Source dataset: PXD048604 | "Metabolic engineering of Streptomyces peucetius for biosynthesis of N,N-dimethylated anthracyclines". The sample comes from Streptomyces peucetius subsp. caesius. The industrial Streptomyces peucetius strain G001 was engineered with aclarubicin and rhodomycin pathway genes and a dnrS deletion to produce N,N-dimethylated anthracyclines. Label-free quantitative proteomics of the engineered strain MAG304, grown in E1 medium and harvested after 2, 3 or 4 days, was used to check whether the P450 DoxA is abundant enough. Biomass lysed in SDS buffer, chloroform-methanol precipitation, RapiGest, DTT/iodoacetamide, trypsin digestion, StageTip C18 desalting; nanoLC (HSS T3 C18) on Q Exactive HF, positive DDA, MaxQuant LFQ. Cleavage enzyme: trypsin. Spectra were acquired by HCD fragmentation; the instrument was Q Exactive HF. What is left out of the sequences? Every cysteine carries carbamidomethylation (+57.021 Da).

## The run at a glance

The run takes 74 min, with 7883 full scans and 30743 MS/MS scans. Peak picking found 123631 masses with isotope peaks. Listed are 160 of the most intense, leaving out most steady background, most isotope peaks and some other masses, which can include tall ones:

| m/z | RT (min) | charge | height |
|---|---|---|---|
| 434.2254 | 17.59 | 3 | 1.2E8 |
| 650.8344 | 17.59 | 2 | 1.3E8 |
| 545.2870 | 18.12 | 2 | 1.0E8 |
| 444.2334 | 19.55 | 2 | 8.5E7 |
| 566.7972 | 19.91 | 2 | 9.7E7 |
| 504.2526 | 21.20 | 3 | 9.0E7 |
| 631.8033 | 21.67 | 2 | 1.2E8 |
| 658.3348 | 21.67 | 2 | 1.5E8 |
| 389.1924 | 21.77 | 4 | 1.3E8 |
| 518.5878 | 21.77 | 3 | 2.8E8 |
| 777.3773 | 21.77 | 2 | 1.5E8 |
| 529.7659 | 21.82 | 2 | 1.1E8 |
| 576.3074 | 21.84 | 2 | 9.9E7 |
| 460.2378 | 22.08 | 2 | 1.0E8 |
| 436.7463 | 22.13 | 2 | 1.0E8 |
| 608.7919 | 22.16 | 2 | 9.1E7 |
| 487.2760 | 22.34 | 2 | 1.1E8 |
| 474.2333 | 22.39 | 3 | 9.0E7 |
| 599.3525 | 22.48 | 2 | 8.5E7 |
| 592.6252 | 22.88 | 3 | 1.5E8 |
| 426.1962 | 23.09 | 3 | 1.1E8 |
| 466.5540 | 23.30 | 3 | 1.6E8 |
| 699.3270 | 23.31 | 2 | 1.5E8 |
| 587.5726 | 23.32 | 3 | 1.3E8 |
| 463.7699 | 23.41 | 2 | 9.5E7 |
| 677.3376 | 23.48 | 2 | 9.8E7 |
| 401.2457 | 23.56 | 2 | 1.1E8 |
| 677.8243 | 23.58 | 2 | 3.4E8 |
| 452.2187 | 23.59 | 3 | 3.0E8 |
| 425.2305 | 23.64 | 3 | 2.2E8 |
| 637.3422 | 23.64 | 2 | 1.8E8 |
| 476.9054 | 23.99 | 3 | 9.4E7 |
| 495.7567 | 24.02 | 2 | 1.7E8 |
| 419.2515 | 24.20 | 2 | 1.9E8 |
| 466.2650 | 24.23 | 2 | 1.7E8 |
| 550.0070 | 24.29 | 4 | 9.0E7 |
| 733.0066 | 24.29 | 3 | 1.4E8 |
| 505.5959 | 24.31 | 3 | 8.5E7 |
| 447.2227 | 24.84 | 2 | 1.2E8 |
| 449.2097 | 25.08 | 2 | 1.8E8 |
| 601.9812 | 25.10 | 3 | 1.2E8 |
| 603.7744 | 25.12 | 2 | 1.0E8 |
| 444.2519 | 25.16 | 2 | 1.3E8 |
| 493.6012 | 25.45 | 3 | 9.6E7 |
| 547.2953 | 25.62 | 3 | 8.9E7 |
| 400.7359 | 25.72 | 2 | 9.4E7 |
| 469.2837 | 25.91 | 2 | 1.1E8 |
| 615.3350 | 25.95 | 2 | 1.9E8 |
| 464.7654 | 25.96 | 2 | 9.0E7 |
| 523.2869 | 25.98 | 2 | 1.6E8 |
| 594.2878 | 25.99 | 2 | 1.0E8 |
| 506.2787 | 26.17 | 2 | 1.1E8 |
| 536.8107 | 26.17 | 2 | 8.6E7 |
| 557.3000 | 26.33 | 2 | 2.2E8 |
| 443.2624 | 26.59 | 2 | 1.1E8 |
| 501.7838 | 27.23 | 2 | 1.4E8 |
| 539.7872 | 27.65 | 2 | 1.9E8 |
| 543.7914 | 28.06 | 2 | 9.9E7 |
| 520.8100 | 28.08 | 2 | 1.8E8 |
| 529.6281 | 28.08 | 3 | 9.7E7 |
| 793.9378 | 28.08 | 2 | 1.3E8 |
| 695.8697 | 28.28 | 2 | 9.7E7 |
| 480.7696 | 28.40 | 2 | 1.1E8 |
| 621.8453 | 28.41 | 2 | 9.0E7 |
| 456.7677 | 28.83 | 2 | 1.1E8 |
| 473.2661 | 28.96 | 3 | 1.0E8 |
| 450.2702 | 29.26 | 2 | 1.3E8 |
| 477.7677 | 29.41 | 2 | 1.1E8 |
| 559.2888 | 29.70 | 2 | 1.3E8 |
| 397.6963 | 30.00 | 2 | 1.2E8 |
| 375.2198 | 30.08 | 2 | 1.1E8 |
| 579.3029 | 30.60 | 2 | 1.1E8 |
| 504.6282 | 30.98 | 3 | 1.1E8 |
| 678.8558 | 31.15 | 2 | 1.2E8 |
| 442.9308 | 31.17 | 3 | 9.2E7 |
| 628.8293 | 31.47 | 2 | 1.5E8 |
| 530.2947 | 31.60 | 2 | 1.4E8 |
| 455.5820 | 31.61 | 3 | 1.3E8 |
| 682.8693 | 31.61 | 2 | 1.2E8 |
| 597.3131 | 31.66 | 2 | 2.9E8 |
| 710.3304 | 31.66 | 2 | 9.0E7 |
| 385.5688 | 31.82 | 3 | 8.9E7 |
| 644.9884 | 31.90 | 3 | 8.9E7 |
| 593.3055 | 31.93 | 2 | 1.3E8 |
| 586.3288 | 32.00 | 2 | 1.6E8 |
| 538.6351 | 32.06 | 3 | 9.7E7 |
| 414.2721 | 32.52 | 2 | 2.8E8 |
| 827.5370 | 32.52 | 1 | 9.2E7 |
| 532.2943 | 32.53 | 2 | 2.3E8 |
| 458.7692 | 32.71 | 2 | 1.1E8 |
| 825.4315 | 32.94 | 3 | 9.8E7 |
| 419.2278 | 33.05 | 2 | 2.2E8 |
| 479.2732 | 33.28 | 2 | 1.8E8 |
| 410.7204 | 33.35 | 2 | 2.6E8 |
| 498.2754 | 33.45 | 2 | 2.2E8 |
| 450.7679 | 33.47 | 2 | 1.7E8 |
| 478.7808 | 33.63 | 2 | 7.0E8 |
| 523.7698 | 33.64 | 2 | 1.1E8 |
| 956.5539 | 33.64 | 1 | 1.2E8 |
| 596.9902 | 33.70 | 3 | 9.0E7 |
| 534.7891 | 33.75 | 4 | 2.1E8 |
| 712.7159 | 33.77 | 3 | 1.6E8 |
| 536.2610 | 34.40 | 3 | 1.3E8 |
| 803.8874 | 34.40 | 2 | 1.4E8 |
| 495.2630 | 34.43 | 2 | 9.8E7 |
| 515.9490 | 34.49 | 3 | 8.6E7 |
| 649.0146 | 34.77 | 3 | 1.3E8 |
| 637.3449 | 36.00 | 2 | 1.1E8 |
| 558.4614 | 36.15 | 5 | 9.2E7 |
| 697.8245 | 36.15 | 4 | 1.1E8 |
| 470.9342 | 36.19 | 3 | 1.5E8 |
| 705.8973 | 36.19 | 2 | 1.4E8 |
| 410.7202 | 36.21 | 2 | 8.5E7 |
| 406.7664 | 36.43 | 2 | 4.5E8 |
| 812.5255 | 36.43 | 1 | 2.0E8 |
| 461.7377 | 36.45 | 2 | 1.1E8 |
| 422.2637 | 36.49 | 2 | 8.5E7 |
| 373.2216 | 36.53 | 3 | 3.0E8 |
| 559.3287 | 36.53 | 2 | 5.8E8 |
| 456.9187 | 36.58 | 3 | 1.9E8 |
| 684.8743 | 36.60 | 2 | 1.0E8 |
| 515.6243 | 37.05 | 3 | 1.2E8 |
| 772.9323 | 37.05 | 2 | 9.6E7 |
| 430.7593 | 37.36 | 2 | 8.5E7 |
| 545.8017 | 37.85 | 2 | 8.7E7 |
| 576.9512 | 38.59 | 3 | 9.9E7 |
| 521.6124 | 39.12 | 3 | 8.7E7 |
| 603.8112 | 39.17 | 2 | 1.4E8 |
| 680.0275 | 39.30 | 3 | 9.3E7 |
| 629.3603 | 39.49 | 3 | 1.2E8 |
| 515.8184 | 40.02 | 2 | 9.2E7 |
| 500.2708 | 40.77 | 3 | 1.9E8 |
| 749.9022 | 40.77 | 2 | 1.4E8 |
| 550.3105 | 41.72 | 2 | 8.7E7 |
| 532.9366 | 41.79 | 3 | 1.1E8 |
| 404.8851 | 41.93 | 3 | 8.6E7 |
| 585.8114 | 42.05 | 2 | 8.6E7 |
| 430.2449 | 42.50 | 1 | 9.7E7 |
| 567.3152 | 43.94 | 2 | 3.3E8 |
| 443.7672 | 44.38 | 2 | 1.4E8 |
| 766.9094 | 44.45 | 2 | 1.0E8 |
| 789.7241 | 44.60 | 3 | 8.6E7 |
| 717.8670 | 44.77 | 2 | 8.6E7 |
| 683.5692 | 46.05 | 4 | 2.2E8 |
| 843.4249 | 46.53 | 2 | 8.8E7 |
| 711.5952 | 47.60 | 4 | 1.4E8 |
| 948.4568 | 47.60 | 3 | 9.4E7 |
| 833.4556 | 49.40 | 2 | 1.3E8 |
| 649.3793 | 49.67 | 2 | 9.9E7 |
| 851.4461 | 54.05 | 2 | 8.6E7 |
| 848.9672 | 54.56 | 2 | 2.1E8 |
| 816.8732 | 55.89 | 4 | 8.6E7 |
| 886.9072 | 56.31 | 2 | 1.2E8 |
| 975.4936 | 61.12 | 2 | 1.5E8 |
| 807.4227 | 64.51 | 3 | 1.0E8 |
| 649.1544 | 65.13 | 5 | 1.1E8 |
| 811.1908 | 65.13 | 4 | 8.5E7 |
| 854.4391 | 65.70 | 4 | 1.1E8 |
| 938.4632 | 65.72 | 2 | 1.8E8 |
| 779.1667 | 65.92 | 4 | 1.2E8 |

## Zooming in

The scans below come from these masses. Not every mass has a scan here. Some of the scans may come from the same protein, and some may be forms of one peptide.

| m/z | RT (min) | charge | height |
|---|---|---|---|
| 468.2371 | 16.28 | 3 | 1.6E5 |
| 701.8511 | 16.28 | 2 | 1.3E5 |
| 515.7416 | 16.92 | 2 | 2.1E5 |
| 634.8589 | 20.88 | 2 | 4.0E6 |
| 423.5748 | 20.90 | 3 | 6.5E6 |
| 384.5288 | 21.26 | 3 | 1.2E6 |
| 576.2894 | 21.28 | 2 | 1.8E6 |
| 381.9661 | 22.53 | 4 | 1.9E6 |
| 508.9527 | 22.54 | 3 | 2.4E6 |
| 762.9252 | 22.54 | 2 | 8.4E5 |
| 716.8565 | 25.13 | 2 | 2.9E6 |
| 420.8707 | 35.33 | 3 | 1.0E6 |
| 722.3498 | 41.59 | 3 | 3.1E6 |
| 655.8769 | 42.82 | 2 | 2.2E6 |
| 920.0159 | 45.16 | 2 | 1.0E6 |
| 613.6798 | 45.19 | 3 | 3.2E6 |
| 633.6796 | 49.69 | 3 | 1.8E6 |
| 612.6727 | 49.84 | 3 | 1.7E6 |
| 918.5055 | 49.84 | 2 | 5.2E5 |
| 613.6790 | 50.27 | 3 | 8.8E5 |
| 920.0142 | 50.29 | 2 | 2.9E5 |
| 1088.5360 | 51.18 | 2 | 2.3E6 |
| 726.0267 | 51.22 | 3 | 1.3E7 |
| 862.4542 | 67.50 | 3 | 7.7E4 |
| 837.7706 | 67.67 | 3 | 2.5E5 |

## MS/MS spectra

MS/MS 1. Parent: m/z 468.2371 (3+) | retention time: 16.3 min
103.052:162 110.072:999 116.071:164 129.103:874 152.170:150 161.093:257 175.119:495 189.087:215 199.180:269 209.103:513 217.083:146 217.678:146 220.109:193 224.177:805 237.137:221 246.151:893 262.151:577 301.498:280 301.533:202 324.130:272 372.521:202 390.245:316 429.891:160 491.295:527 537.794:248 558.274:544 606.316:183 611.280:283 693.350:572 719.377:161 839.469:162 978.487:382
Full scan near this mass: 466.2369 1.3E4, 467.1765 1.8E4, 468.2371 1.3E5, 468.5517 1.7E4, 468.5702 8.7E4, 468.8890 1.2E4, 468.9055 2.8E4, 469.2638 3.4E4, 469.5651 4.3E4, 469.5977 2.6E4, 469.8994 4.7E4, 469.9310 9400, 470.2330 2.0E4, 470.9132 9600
Ranking:
  TSVHADVSDTKSR, near certain, 99%
Fragment matches: y1 = 175.119, y2 = 262.151, y3 = 390.245, y4 = 491.295, y4++ = 246.151, y5 = 606.316, y6 = 693.350, y9 = 978.487, y10++ = 558.274, y10+++ = 372.521, b2 = 189.087, b6 = 611.280, a2 = 161.093, HA internal = 209.103, DT internal = 217.083, HAD internal = 324.130, H immonium = 110.072

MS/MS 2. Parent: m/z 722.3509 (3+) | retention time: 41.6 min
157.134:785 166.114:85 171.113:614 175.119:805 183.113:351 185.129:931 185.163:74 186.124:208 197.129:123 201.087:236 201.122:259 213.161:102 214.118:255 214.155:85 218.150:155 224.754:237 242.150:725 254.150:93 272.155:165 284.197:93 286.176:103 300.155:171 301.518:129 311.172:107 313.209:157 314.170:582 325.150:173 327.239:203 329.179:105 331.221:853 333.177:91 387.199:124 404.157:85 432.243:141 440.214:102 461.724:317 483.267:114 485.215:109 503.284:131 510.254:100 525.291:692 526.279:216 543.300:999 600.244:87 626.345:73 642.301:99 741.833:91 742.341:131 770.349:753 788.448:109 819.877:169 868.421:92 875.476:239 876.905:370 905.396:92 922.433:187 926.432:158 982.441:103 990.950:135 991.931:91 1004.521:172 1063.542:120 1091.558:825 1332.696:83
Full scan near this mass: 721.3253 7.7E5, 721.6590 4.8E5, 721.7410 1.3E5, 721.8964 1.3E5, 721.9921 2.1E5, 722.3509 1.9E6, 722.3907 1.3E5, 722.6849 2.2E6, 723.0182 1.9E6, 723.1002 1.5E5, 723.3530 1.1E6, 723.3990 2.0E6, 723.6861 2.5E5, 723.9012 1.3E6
Ranking: no peptide assigned

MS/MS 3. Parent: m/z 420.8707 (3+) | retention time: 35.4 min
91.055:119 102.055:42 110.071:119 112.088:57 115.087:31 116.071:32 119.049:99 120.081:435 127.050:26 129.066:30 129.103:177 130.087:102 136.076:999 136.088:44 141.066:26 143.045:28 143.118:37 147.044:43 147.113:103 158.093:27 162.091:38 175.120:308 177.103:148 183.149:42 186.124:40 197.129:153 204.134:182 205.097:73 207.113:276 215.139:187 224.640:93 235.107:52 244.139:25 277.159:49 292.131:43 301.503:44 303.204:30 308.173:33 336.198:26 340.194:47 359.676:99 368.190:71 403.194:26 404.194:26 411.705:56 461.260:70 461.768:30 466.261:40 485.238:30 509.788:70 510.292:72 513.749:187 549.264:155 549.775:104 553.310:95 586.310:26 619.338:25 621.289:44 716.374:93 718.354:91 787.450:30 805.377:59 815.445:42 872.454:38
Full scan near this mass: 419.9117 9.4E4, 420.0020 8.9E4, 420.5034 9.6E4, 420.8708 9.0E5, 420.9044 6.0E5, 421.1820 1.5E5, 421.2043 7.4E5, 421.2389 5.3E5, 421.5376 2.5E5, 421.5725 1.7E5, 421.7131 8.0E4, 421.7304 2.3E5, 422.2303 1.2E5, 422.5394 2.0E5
Ranking:
  YAGFSPCFRR, near certain, 99%
Source protein: Serine--tRNA ligase (serS, A0ABY6I898)
Fragment matches: y1 = 175.120, y5++ = 368.190, y6++ = 411.705, y7++ = 485.238, y8++ = 513.749, y9++ = 549.264, b2 = 235.107, b3 = 292.131, y1-NH3 = 158.093, y3-NH3 = 461.260, y4-NH3 = 621.289, y5-NH3 = 718.354, y5-NH3++ = 359.676, y6-NH3 = 805.377, y6-NH3++ = 403.194, a2 = 207.113, AG internal = 129.066, GF-CO internal = 177.103, GF internal = 205.097, R-NH3 immonium = 112.088, F immonium = 120.081, Y immonium = 136.076

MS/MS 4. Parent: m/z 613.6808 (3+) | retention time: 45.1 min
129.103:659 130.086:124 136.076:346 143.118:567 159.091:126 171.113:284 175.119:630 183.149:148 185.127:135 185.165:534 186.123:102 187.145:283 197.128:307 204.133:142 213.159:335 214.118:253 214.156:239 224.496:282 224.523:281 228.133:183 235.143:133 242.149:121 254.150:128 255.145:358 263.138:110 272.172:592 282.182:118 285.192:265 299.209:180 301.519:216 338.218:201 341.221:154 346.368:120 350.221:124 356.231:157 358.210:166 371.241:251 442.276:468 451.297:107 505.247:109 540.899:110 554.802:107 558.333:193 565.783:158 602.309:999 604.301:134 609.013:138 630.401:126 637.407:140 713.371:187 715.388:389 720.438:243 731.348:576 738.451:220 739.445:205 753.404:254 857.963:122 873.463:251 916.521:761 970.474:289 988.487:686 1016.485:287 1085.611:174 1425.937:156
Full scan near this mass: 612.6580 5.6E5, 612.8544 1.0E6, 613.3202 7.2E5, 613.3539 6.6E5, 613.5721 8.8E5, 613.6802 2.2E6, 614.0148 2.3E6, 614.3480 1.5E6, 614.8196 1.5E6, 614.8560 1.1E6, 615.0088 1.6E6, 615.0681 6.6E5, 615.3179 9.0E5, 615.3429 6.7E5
Ranking:
  KVQPLATLN(+0.98)GTLCAVPR, very likely, 90%
Source protein: Serine--tRNA ligase (serS, A0ABY6I898)
Fragment matches: y1 = 175.119, y2 = 272.172, y3 = 371.241, y3++ = 186.123, y4 = 442.276, y5 = 602.309, y6 = 715.388, y8 = 873.463, y9 = 988.487, b3 = 356.231, b6 = 637.407, b7 = 738.451, y2-NH3 = 255.145, y9-H2O = 970.474, b3-H2O = 338.218, b7-H2O = 720.438, PLA internal = 282.182

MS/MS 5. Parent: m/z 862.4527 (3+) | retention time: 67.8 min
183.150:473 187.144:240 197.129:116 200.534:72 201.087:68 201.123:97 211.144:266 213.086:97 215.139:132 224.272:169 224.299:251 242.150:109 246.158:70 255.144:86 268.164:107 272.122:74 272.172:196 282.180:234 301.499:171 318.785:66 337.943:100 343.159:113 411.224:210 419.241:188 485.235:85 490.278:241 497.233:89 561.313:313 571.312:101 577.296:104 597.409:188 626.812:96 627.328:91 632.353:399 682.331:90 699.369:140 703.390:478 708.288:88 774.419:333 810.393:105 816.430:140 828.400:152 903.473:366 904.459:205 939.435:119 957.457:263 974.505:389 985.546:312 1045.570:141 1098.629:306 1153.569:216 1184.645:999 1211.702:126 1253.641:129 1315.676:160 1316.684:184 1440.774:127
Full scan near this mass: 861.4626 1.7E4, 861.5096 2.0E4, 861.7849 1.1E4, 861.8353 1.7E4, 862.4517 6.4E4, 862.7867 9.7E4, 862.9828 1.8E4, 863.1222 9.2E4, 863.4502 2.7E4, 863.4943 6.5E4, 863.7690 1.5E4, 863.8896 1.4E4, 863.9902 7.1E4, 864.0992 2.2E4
Ranking:
  TLDQLQEELTVMPIAEAAAAAFPR, near certain, 99%
Source protein: tRNA pseudouridine synthase B (truB, A0ABY6ICL1)
Fragment matches: y2 = 272.172, y3 = 419.241, y4 = 490.278, y5 = 561.313, y6 = 632.353, y7 = 703.390, y8 = 774.419, y9 = 903.473, y10 = 974.505, y12 = 1184.645, y13 = 1315.676, b2 = 215.139, b5 = 571.312, b6 = 699.369, b7 = 828.400, b8 = 957.457, y2-NH3 = 255.144, b2-H2O = 197.129, b7-H2O = 810.393, b8-H2O = 939.435, b10-H2O = 1153.569, b11-NH3 = 1253.641, a2 = 187.144, PI-CO internal = 183.150, AE internal = 201.087, TV internal = 201.123, PI internal = 211.144, QL internal = 242.150, AEA internal = 272.122, PIA internal = 282.180, AEAA internal = 343.159, PIAE internal = 411.224, DQLQ internal = 485.235, y13 isotope = 1316.684

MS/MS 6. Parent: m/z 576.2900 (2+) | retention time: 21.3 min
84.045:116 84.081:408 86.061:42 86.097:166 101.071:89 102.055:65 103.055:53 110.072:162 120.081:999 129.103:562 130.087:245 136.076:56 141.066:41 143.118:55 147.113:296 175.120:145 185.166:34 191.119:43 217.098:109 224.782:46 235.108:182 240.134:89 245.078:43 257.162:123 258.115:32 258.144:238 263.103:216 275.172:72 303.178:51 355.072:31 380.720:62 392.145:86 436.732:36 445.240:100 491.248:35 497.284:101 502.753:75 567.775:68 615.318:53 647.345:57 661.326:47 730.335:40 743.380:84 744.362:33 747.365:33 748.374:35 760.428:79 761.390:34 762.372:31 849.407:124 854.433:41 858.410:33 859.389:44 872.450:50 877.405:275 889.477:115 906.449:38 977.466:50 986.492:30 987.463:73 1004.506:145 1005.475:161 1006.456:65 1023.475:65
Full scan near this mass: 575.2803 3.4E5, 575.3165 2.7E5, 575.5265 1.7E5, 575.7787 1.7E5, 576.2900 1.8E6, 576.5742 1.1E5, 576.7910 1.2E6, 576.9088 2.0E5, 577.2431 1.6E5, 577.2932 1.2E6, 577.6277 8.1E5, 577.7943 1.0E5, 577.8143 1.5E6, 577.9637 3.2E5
Ranking:
  FDELRSEQK, near certain, 99%
Source protein: Serine--tRNA ligase (serS, A0ABY6I898)
Fragment matches: y1 = 147.113, y2 = 275.172, y4 = 491.248, y5 = 647.345, y6 = 760.428, y6++ = 380.720, y7 = 889.477, y7++ = 445.240, y8 = 1004.506, y8++ = 502.753, b2 = 263.103, b3 = 392.145, b5 = 661.326, b6 = 748.374, b7 = 877.405, b8 = 1005.475, y1-H2O = 129.103, y1-NH3 = 130.087, y2-H2O = 257.162, y2-NH3 = 258.144, y7-NH3 = 872.450, y7-NH3++ = 436.732, y8-H2O = 986.492, b7-H2O = 859.389, b8-H2O = 987.463, a2 = 235.108, a7 = 849.407, a8 = 977.466, prec-NH3++ = 567.775, DE internal = 245.078, E-H2O immonium = 84.045, K-NH3 immonium = 84.081, L/I immonium = 86.097, Q immonium = 101.071, E immonium = 102.055, F immonium = 120.081

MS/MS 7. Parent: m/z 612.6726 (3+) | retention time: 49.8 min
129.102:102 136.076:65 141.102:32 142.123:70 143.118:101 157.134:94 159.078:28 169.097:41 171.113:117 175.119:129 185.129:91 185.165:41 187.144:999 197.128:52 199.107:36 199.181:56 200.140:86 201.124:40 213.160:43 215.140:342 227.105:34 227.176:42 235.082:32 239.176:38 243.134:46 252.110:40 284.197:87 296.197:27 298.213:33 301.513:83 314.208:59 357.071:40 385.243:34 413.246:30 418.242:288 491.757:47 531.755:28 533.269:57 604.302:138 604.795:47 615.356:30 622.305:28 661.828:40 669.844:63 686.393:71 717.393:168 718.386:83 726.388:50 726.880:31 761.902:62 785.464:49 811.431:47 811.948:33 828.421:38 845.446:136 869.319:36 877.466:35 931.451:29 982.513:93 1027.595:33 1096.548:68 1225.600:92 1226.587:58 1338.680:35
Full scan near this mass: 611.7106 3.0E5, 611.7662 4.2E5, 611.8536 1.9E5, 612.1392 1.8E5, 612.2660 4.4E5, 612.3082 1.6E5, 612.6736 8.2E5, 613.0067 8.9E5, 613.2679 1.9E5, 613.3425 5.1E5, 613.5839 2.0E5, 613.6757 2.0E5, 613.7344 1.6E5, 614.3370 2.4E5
Ranking:
  TIVAILENHQLADGSVR, near certain, 99%
Source protein: Serine--tRNA ligase (serS, A0ABY6I898)
Fragment matches: y1 = 175.119, y4 = 418.242, y5 = 533.269, y6 = 604.302, y7 = 717.393, y8 = 845.446, y9 = 982.513, y9++ = 491.757, y10 = 1096.548, y11 = 1225.600, y12 = 1338.680, y12++ = 669.844, y13++ = 726.388, y14++ = 761.902, y15++ = 811.431, b2 = 215.140, b3 = 314.208, b4 = 385.243, y8-NH3 = 828.421, y11-NH3++ = 604.795, b2-H2O = 197.128, b3-H2O = 296.197, a2 = 187.144, VA-CO internal = 143.118, AI-CO internal = 157.134, VA internal = 171.113, AI internal = 185.129, IV-CO internal = 185.165, IL-CO internal = 199.181, IV internal = 213.160, IL internal = 227.176, LE internal = 243.134, NH internal = 252.110, IVA internal = 284.197, AIL internal = 298.213

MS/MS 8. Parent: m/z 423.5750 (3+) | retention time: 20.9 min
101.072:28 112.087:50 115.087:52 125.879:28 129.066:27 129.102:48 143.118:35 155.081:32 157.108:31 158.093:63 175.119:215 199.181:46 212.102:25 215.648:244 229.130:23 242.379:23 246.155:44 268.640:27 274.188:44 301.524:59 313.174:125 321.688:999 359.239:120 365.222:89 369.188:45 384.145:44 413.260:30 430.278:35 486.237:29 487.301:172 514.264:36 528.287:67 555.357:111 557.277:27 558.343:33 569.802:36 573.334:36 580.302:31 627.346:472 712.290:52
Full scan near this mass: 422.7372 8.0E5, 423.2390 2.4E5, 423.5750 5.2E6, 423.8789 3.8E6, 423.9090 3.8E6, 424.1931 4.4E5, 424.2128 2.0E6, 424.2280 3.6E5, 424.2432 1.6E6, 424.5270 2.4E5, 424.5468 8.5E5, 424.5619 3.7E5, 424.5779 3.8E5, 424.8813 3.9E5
Ranking:
  LLREDPDRVR, very likely, 90%
Source protein: Serine--tRNA ligase (serS, A0ABY6I898)
Fragment matches: y1 = 175.119, y2 = 274.188, y3++ = 215.648, y5++ = 321.688, b5 = 627.346, y1-H2O = 157.108, y1-NH3 = 158.093, y3-NH3 = 413.260, y4-NH3 = 528.287, y5-NH3++ = 313.174, y9-NH3++ = 569.802, a2 = 199.181, PDR internal = 369.188, LRED internal = 514.264, R-NH3 immonium = 112.087
Likely interfering peptide: TDHGTEAAGALAR [z=3] - y2 = 246.155, y3 = 359.239, y4 = 430.278, y5 = 487.301, b7 = 712.290

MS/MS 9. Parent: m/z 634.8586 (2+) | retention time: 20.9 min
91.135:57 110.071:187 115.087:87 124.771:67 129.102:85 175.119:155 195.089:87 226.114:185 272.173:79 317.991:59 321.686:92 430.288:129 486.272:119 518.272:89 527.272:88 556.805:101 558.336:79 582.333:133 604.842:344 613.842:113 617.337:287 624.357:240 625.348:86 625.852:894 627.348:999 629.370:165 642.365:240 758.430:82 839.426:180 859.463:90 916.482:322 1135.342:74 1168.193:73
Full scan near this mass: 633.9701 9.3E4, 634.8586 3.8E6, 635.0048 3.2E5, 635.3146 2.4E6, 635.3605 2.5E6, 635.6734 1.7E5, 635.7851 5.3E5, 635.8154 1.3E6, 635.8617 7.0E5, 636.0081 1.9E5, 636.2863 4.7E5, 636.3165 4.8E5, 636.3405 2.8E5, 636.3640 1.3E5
The same neutral mass as scan 8, in a different charge state and at about the same time. Shared peaks include that scan's b5, y1 and y5++.
Ranking:
  LLREDPDRVR, very likely, 90%
Source protein: Serine--tRNA ligase (serS, A0ABY6I898)
Fragment matches: y1 = 175.119, y3 = 430.288, y5 = 642.365, y5++ = 321.686, b5 = 627.348, b7 = 839.426, y5-H2O = 624.357, y5-NH3 = 625.348, prec-H2O++ = 625.852

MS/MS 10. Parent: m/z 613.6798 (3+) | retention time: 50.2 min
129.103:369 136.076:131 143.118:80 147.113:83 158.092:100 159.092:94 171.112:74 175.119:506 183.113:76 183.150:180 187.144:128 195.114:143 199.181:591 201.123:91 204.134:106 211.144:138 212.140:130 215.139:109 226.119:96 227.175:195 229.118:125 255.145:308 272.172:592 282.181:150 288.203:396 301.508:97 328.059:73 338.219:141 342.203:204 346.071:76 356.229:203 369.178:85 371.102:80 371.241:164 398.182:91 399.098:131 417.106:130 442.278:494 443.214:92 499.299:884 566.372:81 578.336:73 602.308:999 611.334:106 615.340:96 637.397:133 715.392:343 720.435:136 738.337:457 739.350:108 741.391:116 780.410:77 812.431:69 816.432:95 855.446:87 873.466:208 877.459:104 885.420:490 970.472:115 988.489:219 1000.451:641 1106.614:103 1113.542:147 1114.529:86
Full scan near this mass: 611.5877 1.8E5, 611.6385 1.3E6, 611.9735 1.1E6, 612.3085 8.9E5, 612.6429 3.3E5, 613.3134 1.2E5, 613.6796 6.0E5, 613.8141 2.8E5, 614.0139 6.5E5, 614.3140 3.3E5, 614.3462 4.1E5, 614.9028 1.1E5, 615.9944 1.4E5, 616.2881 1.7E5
Same precursor as scan 4, but 5 min later. The peaks in common include that scan's y1, y2, y3, y4, y5, y6, y8 and y9.
Ranking:
  KVQPLATLN(+0.98)GTLCAVPR, near certain, 99%
Source protein: Serine--tRNA ligase (serS, A0ABY6I898)
Fragment matches: y1 = 175.119, y2 = 272.172, y3 = 371.241, y4 = 442.278, y5 = 602.308, y6 = 715.392, y7 = 816.432, y8 = 873.466, y9 = 988.489, b3 = 356.229, b5 = 566.372, b6 = 637.397, y1-NH3 = 158.092, y2-NH3 = 255.145, y8-H2O = 855.446, y9-H2O = 970.472, b2-NH3 = 211.144, b3-H2O = 338.219, b7-H2O = 720.435, b11-H2O = 1106.614, PLA internal = 282.181

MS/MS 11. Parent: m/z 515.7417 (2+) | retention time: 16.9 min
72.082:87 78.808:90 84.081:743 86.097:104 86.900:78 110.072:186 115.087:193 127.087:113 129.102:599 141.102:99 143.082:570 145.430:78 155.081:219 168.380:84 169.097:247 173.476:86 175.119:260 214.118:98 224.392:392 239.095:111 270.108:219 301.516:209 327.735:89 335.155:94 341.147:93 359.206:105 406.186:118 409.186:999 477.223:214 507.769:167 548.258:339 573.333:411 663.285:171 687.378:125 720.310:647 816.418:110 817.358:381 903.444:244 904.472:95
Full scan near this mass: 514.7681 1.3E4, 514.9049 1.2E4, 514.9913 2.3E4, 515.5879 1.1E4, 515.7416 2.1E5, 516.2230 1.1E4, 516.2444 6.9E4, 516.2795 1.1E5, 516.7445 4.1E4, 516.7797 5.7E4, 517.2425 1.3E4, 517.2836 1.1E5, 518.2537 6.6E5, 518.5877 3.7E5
Ranking:
  AAAPGDAAACR, near certain, 99%
Fragment matches: y1 = 175.119, y2 = 335.155, y3 = 406.186, y4 = 477.223, y5 = 548.258, y6 = 663.285, y7 = 720.310, y8 = 817.358, y8++ = 409.186, b2 = 143.082, b3 = 214.118, a2 = 115.087, PG-CO internal = 127.087, AP-CO internal = 141.102, PG internal = 155.081, AP internal = 169.097, PGD internal = 270.108, APGD internal = 341.147

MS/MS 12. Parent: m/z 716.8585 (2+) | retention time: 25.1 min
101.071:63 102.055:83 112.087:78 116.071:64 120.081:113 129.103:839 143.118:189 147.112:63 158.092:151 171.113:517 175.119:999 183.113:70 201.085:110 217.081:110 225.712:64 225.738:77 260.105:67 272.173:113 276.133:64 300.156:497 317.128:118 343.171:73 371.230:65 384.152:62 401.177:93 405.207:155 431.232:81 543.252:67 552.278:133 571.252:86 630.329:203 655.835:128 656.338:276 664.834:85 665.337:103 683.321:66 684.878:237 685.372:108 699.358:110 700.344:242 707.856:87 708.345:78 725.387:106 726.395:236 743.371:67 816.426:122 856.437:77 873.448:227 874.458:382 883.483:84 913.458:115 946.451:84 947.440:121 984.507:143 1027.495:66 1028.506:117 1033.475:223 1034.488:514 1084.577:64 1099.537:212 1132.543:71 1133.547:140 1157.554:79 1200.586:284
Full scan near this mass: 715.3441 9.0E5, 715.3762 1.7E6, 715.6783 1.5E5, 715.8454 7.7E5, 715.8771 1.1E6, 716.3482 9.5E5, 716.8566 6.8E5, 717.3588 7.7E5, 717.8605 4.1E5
Ranking:
  VAEVCGVSGAAGAQR at M+1, near certain, 99%
Fragment matches: y1 = 175.119, y4 = 431.232, y7 = 630.329, y9 = 816.426, y10 = 873.448, y11 = 1033.475, y12 = 1132.543, b2 = 171.113, b3 = 300.156, y1-NH3 = 158.092, y8-H2O = 699.358, y8-NH3 = 700.344, y10-NH3 = 856.437, a2 = 143.118, VCG internal = 317.128, Q immonium = 101.071, E immonium = 102.055, R-NH3 immonium = 112.087, y10 isotope = 874.458, y12 isotope = 1133.547

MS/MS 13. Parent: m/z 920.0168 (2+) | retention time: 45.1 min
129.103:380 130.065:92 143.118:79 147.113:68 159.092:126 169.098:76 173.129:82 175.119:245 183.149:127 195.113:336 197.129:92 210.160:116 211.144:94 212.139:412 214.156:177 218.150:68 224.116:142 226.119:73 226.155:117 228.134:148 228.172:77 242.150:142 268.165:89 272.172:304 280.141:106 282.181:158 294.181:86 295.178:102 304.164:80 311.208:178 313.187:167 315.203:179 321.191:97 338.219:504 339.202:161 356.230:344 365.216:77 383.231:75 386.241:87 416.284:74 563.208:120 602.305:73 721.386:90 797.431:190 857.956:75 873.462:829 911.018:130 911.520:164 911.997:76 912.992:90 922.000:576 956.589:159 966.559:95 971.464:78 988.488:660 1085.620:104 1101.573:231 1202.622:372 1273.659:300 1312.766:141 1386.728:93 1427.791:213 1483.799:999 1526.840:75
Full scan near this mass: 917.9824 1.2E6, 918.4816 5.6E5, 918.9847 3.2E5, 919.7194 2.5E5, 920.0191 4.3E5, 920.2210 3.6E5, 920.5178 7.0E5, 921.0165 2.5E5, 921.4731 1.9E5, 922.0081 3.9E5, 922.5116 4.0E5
Same neutral mass as scan 10, at another charge, but 5 min earlier. Recurring here: scan 10's b3, y1, y2, y5, y8 and y9.
Ranking:
  KVQPLATLN(+0.98)GTLCAVPR, near certain, 99%
Source protein: Serine--tRNA ligase (serS, A0ABY6I898)
Fragment matches: y1 = 175.119, y2 = 272.172, y5 = 602.305, y8 = 873.462, y9 = 988.488, y10 = 1101.573, y11 = 1202.622, y12 = 1273.659, y14 = 1483.799, b2 = 228.172, b3 = 356.230, b9 = 966.559, y9-NH3 = 971.464, y15-H2O++ = 797.431, b2-H2O = 210.160, b2-NH3 = 211.144, b3-H2O = 338.219, b3-NH3 = 339.202, VP internal = 197.129, QP internal = 226.119, VQ internal = 228.134, AVP internal = 268.165, PLA internal = 282.181, PLAT internal = 383.231

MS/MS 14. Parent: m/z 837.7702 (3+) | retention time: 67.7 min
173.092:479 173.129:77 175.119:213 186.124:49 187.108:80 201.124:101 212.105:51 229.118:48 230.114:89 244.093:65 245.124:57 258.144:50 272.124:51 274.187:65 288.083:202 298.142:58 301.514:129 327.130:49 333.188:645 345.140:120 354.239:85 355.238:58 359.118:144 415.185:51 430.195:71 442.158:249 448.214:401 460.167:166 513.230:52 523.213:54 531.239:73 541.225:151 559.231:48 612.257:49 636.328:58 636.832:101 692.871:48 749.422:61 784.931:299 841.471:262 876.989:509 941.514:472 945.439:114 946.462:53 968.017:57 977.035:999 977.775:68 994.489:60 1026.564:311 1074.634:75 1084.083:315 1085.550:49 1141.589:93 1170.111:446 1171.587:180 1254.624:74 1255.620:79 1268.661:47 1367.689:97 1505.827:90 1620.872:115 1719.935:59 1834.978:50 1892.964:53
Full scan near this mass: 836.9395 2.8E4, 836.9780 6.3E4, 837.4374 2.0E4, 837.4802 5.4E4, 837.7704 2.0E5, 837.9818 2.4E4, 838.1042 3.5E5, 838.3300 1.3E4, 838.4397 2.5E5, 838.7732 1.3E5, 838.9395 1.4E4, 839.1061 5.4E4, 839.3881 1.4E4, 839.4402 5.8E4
Ranking:
  TAGDDVAEALALLGIRPVWDDASR, near certain, 99%
Fragment matches: y1 = 175.119, y3 = 333.188, y4 = 448.214, y8 = 945.439, y11++ = 636.328, y12++ = 692.871, y14++ = 784.931, y15++ = 841.471, y16++ = 876.989, y17++ = 941.514, y18++ = 977.035, y19++ = 1026.564, y20++ = 1084.083, y21++ = 1141.589, y22++ = 1170.111, b2 = 173.092, b3 = 230.114, b4 = 345.140, b5 = 460.167, b6 = 559.231, y2-NH3 = 245.124, y11-NH3 = 1254.624, y12-NH3 = 1367.689, y18-H2O++ = 968.017, b3-H2O = 212.105, b4-H2O = 327.130, b5-H2O = 442.158, b6-H2O = 541.225, b7-H2O = 612.257, a6 = 531.239, AGD internal = 244.093, AEA internal = 272.124, GDD internal = 288.083, AGDD internal = 359.118, DVAE internal = 415.185, y11-NH3 isotope = 1255.620

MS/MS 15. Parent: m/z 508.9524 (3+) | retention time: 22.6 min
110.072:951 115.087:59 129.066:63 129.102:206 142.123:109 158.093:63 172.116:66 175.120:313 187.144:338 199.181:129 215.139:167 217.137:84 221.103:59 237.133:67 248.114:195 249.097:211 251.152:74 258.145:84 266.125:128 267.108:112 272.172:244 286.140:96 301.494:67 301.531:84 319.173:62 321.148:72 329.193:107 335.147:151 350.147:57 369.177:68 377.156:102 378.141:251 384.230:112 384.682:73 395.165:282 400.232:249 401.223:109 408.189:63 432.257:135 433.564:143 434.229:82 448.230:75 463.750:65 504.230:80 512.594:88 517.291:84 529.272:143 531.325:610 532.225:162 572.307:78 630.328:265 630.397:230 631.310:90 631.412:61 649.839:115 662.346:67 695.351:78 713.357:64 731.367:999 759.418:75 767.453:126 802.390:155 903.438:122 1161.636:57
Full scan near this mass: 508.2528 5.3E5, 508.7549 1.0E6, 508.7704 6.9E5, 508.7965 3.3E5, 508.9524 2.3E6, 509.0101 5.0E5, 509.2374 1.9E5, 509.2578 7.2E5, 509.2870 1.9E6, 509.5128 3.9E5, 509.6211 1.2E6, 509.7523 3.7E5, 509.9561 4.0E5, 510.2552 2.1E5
Ranking:
  LLHEAGHHVVISGR, near certain, 99%
Fragment matches: y1 = 175.120, y3 = 319.173, y4 = 432.257, y5 = 531.325, y6 = 630.397, y7 = 767.453, y7++ = 384.230, y12++ = 649.839, y12+++ = 433.564, b8++ = 448.230, y1-NH3 = 158.093, y11-H2O++ = 572.307, a2 = 199.181, ISG internal = 258.145, AGH internal = 266.125, HEAG internal = 395.165, H immonium = 110.072

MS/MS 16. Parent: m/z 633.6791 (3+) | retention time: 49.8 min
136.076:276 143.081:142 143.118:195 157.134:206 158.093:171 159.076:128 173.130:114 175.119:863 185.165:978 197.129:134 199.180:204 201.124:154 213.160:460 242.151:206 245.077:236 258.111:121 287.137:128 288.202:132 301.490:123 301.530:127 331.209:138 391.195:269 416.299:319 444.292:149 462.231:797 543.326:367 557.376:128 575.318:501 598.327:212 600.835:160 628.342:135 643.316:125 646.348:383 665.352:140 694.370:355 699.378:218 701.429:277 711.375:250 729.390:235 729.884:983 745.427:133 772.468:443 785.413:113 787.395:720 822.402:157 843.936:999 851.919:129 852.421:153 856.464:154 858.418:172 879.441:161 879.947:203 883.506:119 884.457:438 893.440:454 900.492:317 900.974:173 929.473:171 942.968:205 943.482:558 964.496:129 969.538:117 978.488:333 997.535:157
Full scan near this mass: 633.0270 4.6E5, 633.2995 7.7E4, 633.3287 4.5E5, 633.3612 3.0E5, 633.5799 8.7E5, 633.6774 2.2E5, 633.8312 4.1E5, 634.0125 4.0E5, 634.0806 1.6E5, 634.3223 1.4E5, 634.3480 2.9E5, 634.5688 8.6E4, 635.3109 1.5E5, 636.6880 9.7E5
Ranking:
  VLLDEEDGRDTVLLGVR, near certain, 99%
Source protein: Bifunctional protein PyrR (pyrR, A0ABY6I273)
Fragment matches: y1 = 175.119, y3 = 331.209, y4 = 444.292, y5 = 557.376, y10++ = 543.326, y11++ = 600.835, y13++ = 729.884, y14++ = 787.395, y15++ = 843.936, b2 = 213.160, y1-NH3 = 158.093, a2 = 185.165
Likely interfering peptide: ARAEGLTGQLQAAVDKLR [z=3] - y2 = 288.202, y3 = 416.299, b6 = 598.327, b7 = 699.378, y6 = 701.429, y7 = 772.468, b9 = 884.457

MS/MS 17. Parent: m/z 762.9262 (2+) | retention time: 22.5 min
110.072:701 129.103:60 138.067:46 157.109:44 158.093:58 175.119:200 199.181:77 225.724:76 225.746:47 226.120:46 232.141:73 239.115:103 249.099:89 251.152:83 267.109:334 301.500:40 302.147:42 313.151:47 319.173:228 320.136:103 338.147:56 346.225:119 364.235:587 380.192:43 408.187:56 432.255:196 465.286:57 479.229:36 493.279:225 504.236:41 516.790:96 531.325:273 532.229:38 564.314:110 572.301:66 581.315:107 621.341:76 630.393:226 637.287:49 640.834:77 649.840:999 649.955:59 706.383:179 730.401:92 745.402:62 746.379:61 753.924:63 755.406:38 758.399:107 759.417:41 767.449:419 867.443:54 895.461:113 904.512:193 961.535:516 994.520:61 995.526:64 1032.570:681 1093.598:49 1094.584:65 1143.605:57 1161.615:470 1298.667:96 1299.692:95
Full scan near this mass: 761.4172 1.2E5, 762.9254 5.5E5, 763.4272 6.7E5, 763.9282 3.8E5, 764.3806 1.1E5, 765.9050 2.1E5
The same neutral mass as scan 15, in a different charge state and at about the same time. Shared peaks include scan 15's y1, y3, y4, y5, y6, y7 and y12++.
Ranking:
  LLHEAGHHVVISGR, near certain, 99%
Fragment matches: y1 = 175.119, y2 = 232.141, y3 = 319.173, y4 = 432.255, y5 = 531.325, y6 = 630.393, y7 = 767.449, y8 = 904.512, y9 = 961.535, y10 = 1032.570, y10++ = 516.790, y11 = 1161.615, y11++ = 581.315, y12 = 1298.667, y12++ = 649.840, y13++ = 706.383, b3 = 364.235, b4 = 493.279, b5 = 564.314, b6 = 621.341, b7 = 758.399, b8 = 895.461, b9 = 994.520, b10 = 1093.598, y1-H2O = 157.109, y1-NH3 = 158.093, y3-NH3 = 302.147, y11-H2O = 1143.605, y11-H2O++ = 572.301, y12-H2O++ = 640.834, b3-H2O = 346.225, a2 = 199.181, a4 = 465.286, a7 = 730.401, prec-H2O++ = 753.924, HE-CO internal = 239.115, HE-H2O internal = 249.099, LH internal = 251.152, HE internal = 267.109, HEA-H2O internal = 320.136, HEA internal = 338.147, LHE internal = 380.192, H immonium = 110.072, b9 isotope = 995.526

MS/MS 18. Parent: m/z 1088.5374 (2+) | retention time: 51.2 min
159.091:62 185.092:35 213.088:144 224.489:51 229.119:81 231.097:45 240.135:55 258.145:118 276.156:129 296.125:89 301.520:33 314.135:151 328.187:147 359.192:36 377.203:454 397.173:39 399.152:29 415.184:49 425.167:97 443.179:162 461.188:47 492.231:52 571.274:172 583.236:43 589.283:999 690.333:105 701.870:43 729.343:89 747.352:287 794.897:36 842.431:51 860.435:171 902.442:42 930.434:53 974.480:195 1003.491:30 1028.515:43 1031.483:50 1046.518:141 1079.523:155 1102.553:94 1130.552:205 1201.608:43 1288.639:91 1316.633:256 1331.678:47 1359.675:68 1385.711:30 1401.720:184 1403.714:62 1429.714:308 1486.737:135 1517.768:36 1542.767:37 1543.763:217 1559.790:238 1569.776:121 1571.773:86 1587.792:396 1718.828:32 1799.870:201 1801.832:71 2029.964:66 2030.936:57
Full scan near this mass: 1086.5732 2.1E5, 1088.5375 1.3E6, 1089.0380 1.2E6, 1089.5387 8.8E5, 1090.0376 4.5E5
Ranking:
  LDVMEADRTVWLGTPDTEK, near certain, 99%
Fragment matches: y2 = 276.156, y3 = 377.203, y4 = 492.231, y5 = 589.283, y6 = 690.333, y7 = 747.352, y8 = 860.435, y9 = 1046.518, y12++ = 701.870, y13 = 1517.768, y14++ = 794.897, y17++ = 974.480, b2 = 229.119, b3 = 328.187, b8 = 930.434, b9 = 1031.483, b10 = 1130.552, b11 = 1316.633, b12 = 1429.714, b13 = 1486.737, b14 = 1587.792, b16 = 1799.870, b18 = 2029.964, y2-H2O = 258.145, y3-H2O = 359.192, y5-H2O = 571.274, y7-H2O = 729.343, y8-H2O = 842.431, y9-H2O = 1028.515, y12-NH3 = 1385.711, y14-NH3 = 1571.773, b14-H2O = 1569.776, a8 = 902.442, a9 = 1003.491, a10 = 1102.553, a11 = 1288.639, a12 = 1401.720, a14 = 1559.790, prec-H2O++ = 1079.523, PD-CO internal = 185.092, PD internal = 213.088, TE internal = 231.097, TPD-H2O internal = 296.125, TPD internal = 314.135, TPDT internal = 415.184, PDTE internal = 443.179, W immonium = 159.091

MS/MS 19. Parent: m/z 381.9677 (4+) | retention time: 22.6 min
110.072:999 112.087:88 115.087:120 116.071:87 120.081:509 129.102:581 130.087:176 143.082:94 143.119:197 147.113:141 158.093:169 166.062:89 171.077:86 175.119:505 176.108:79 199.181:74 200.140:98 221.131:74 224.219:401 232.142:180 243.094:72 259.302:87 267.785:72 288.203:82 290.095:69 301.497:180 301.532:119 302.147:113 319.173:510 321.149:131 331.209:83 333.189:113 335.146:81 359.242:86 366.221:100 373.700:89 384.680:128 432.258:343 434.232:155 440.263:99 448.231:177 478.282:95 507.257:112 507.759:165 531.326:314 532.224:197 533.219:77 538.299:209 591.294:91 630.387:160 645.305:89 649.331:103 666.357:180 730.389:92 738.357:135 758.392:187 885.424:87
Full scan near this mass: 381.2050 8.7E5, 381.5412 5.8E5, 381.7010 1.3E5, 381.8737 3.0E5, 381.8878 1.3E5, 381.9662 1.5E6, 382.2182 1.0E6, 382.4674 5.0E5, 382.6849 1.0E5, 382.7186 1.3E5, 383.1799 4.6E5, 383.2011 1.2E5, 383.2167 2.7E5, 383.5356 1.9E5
Same neutral mass as scan 17, in a different charge state and at about the same time. The peaks in common include that scan's b7, y1, y2, y3, y4, y5 and y6.
Ranking:
  LLHEAGHHVVISGR, near certain, 99%
Fragment matches: y1 = 175.119, y2 = 232.142, y3 = 319.173, y4 = 432.258, y5 = 531.326, y6 = 630.387, b7 = 758.392, b8++ = 448.231, y1-NH3 = 158.093, y3-NH3 = 302.147, b10-H2O++ = 538.299, a2 = 199.181, H immonium = 110.072, R-NH3 immonium = 112.087

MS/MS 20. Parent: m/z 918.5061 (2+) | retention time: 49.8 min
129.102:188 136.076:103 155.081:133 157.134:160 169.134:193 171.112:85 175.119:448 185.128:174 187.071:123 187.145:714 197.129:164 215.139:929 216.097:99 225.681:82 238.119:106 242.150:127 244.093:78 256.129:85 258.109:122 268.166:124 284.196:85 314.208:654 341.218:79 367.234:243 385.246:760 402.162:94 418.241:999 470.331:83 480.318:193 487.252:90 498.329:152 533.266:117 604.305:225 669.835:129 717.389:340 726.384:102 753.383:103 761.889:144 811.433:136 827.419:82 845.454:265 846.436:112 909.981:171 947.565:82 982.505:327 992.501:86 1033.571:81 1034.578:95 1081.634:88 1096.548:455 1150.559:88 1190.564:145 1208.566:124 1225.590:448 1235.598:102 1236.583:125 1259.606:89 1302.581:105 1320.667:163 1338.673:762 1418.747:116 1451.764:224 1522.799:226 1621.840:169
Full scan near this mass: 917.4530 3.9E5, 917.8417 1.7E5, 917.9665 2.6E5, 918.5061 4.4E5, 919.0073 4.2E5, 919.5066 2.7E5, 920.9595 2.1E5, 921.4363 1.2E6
Same neutral mass as scan 7, at another charge and at about the same time. The peaks in common include that scan's y8, y9, y10, y11, y12, y12++, y13++ and y15++.
Ranking:
  TIVAILENHQLADGSVR, near certain, 99%
Source protein: Serine--tRNA ligase (serS, A0ABY6I898)
Fragment matches: y1 = 175.119, y4 = 418.241, y5 = 533.266, y6 = 604.305, y7 = 717.389, y8 = 845.454, y9 = 982.505, y10 = 1096.548, y11 = 1225.590, y12 = 1338.673, y12++ = 669.835, y13 = 1451.764, y13++ = 726.384, y14 = 1522.799, y15++ = 811.433, b2 = 215.139, b3 = 314.208, b4 = 385.246, b5 = 498.329, b13 = 1418.747, y11-NH3 = 1208.566, y12-H2O = 1320.667, y14-NH3++ = 753.383, b2-H2O = 197.129, b4-H2O = 367.234, b5-H2O = 480.318, a2 = 187.145, a5 = 470.331, prec-NH3++ = 909.981, AI-CO internal = 157.134, VA internal = 171.112, AI internal = 185.128, AD internal = 187.071, EN-CO internal = 216.097, QL internal = 242.150, EN internal = 244.093, IVA internal = 284.196

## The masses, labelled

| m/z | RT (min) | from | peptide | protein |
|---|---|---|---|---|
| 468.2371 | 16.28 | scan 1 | TSVHADVSDTKSR | - |
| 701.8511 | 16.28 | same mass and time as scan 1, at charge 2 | TSVHADVSDTKSR | - |
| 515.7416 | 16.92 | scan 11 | AAAPGDAAACR | - |
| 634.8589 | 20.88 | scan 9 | LLREDPDRVR | serS |
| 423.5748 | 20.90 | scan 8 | LLREDPDRVR | serS |
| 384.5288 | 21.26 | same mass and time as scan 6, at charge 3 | FDELRSEQK | serS |
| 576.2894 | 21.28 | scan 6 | FDELRSEQK | serS |
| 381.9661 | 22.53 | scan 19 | LLHEAGHHVVISGR | - |
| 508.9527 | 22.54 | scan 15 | LLHEAGHHVVISGR | - |
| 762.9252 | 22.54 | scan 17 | LLHEAGHHVVISGR | - |
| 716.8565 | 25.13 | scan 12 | VAEVCGVSGAAGAQR at M+1 | - |
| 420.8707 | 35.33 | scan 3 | YAGFSPCFRR | serS |
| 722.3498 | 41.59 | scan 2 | not assigned | - |
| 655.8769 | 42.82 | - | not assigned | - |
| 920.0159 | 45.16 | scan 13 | KVQPLATLN(+0.98)GTLCAVPR | serS |
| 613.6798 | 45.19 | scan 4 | KVQPLATLN(+0.98)GTLCAVPR | serS |
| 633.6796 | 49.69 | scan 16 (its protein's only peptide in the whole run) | VLLDEEDGRDTVLLGVR | pyrR (rests on one peptide) |
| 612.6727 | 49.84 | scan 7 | TIVAILENHQLADGSVR | serS |
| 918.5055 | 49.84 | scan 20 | TIVAILENHQLADGSVR | serS |
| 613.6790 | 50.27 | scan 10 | KVQPLATLN(+0.98)GTLCAVPR | serS |
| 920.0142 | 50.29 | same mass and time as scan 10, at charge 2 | KVQPLATLN(+0.98)GTLCAVPR | serS |
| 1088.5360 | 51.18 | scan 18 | LDVMEADRTVWLGTPDTEK | - |
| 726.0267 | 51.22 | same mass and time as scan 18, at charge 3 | LDVMEADRTVWLGTPDTEK | - |
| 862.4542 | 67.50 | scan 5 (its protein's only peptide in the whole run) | TLDQLQEELTVMPIAEAAAAAFPR | truB (rests on one peptide) |
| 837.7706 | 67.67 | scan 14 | TAGDDVAEALALLGIRPVWDDASR | - |

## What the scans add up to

- Scans 3, 4, 6, 7, 8, 9, 10, 13 and 20: 5 peptides of Serine--tRNA ligase (serS, A0ABY6I898). These scans cover residues 6-15, 45-53, 253-262 and 372-405 of its 425 residues.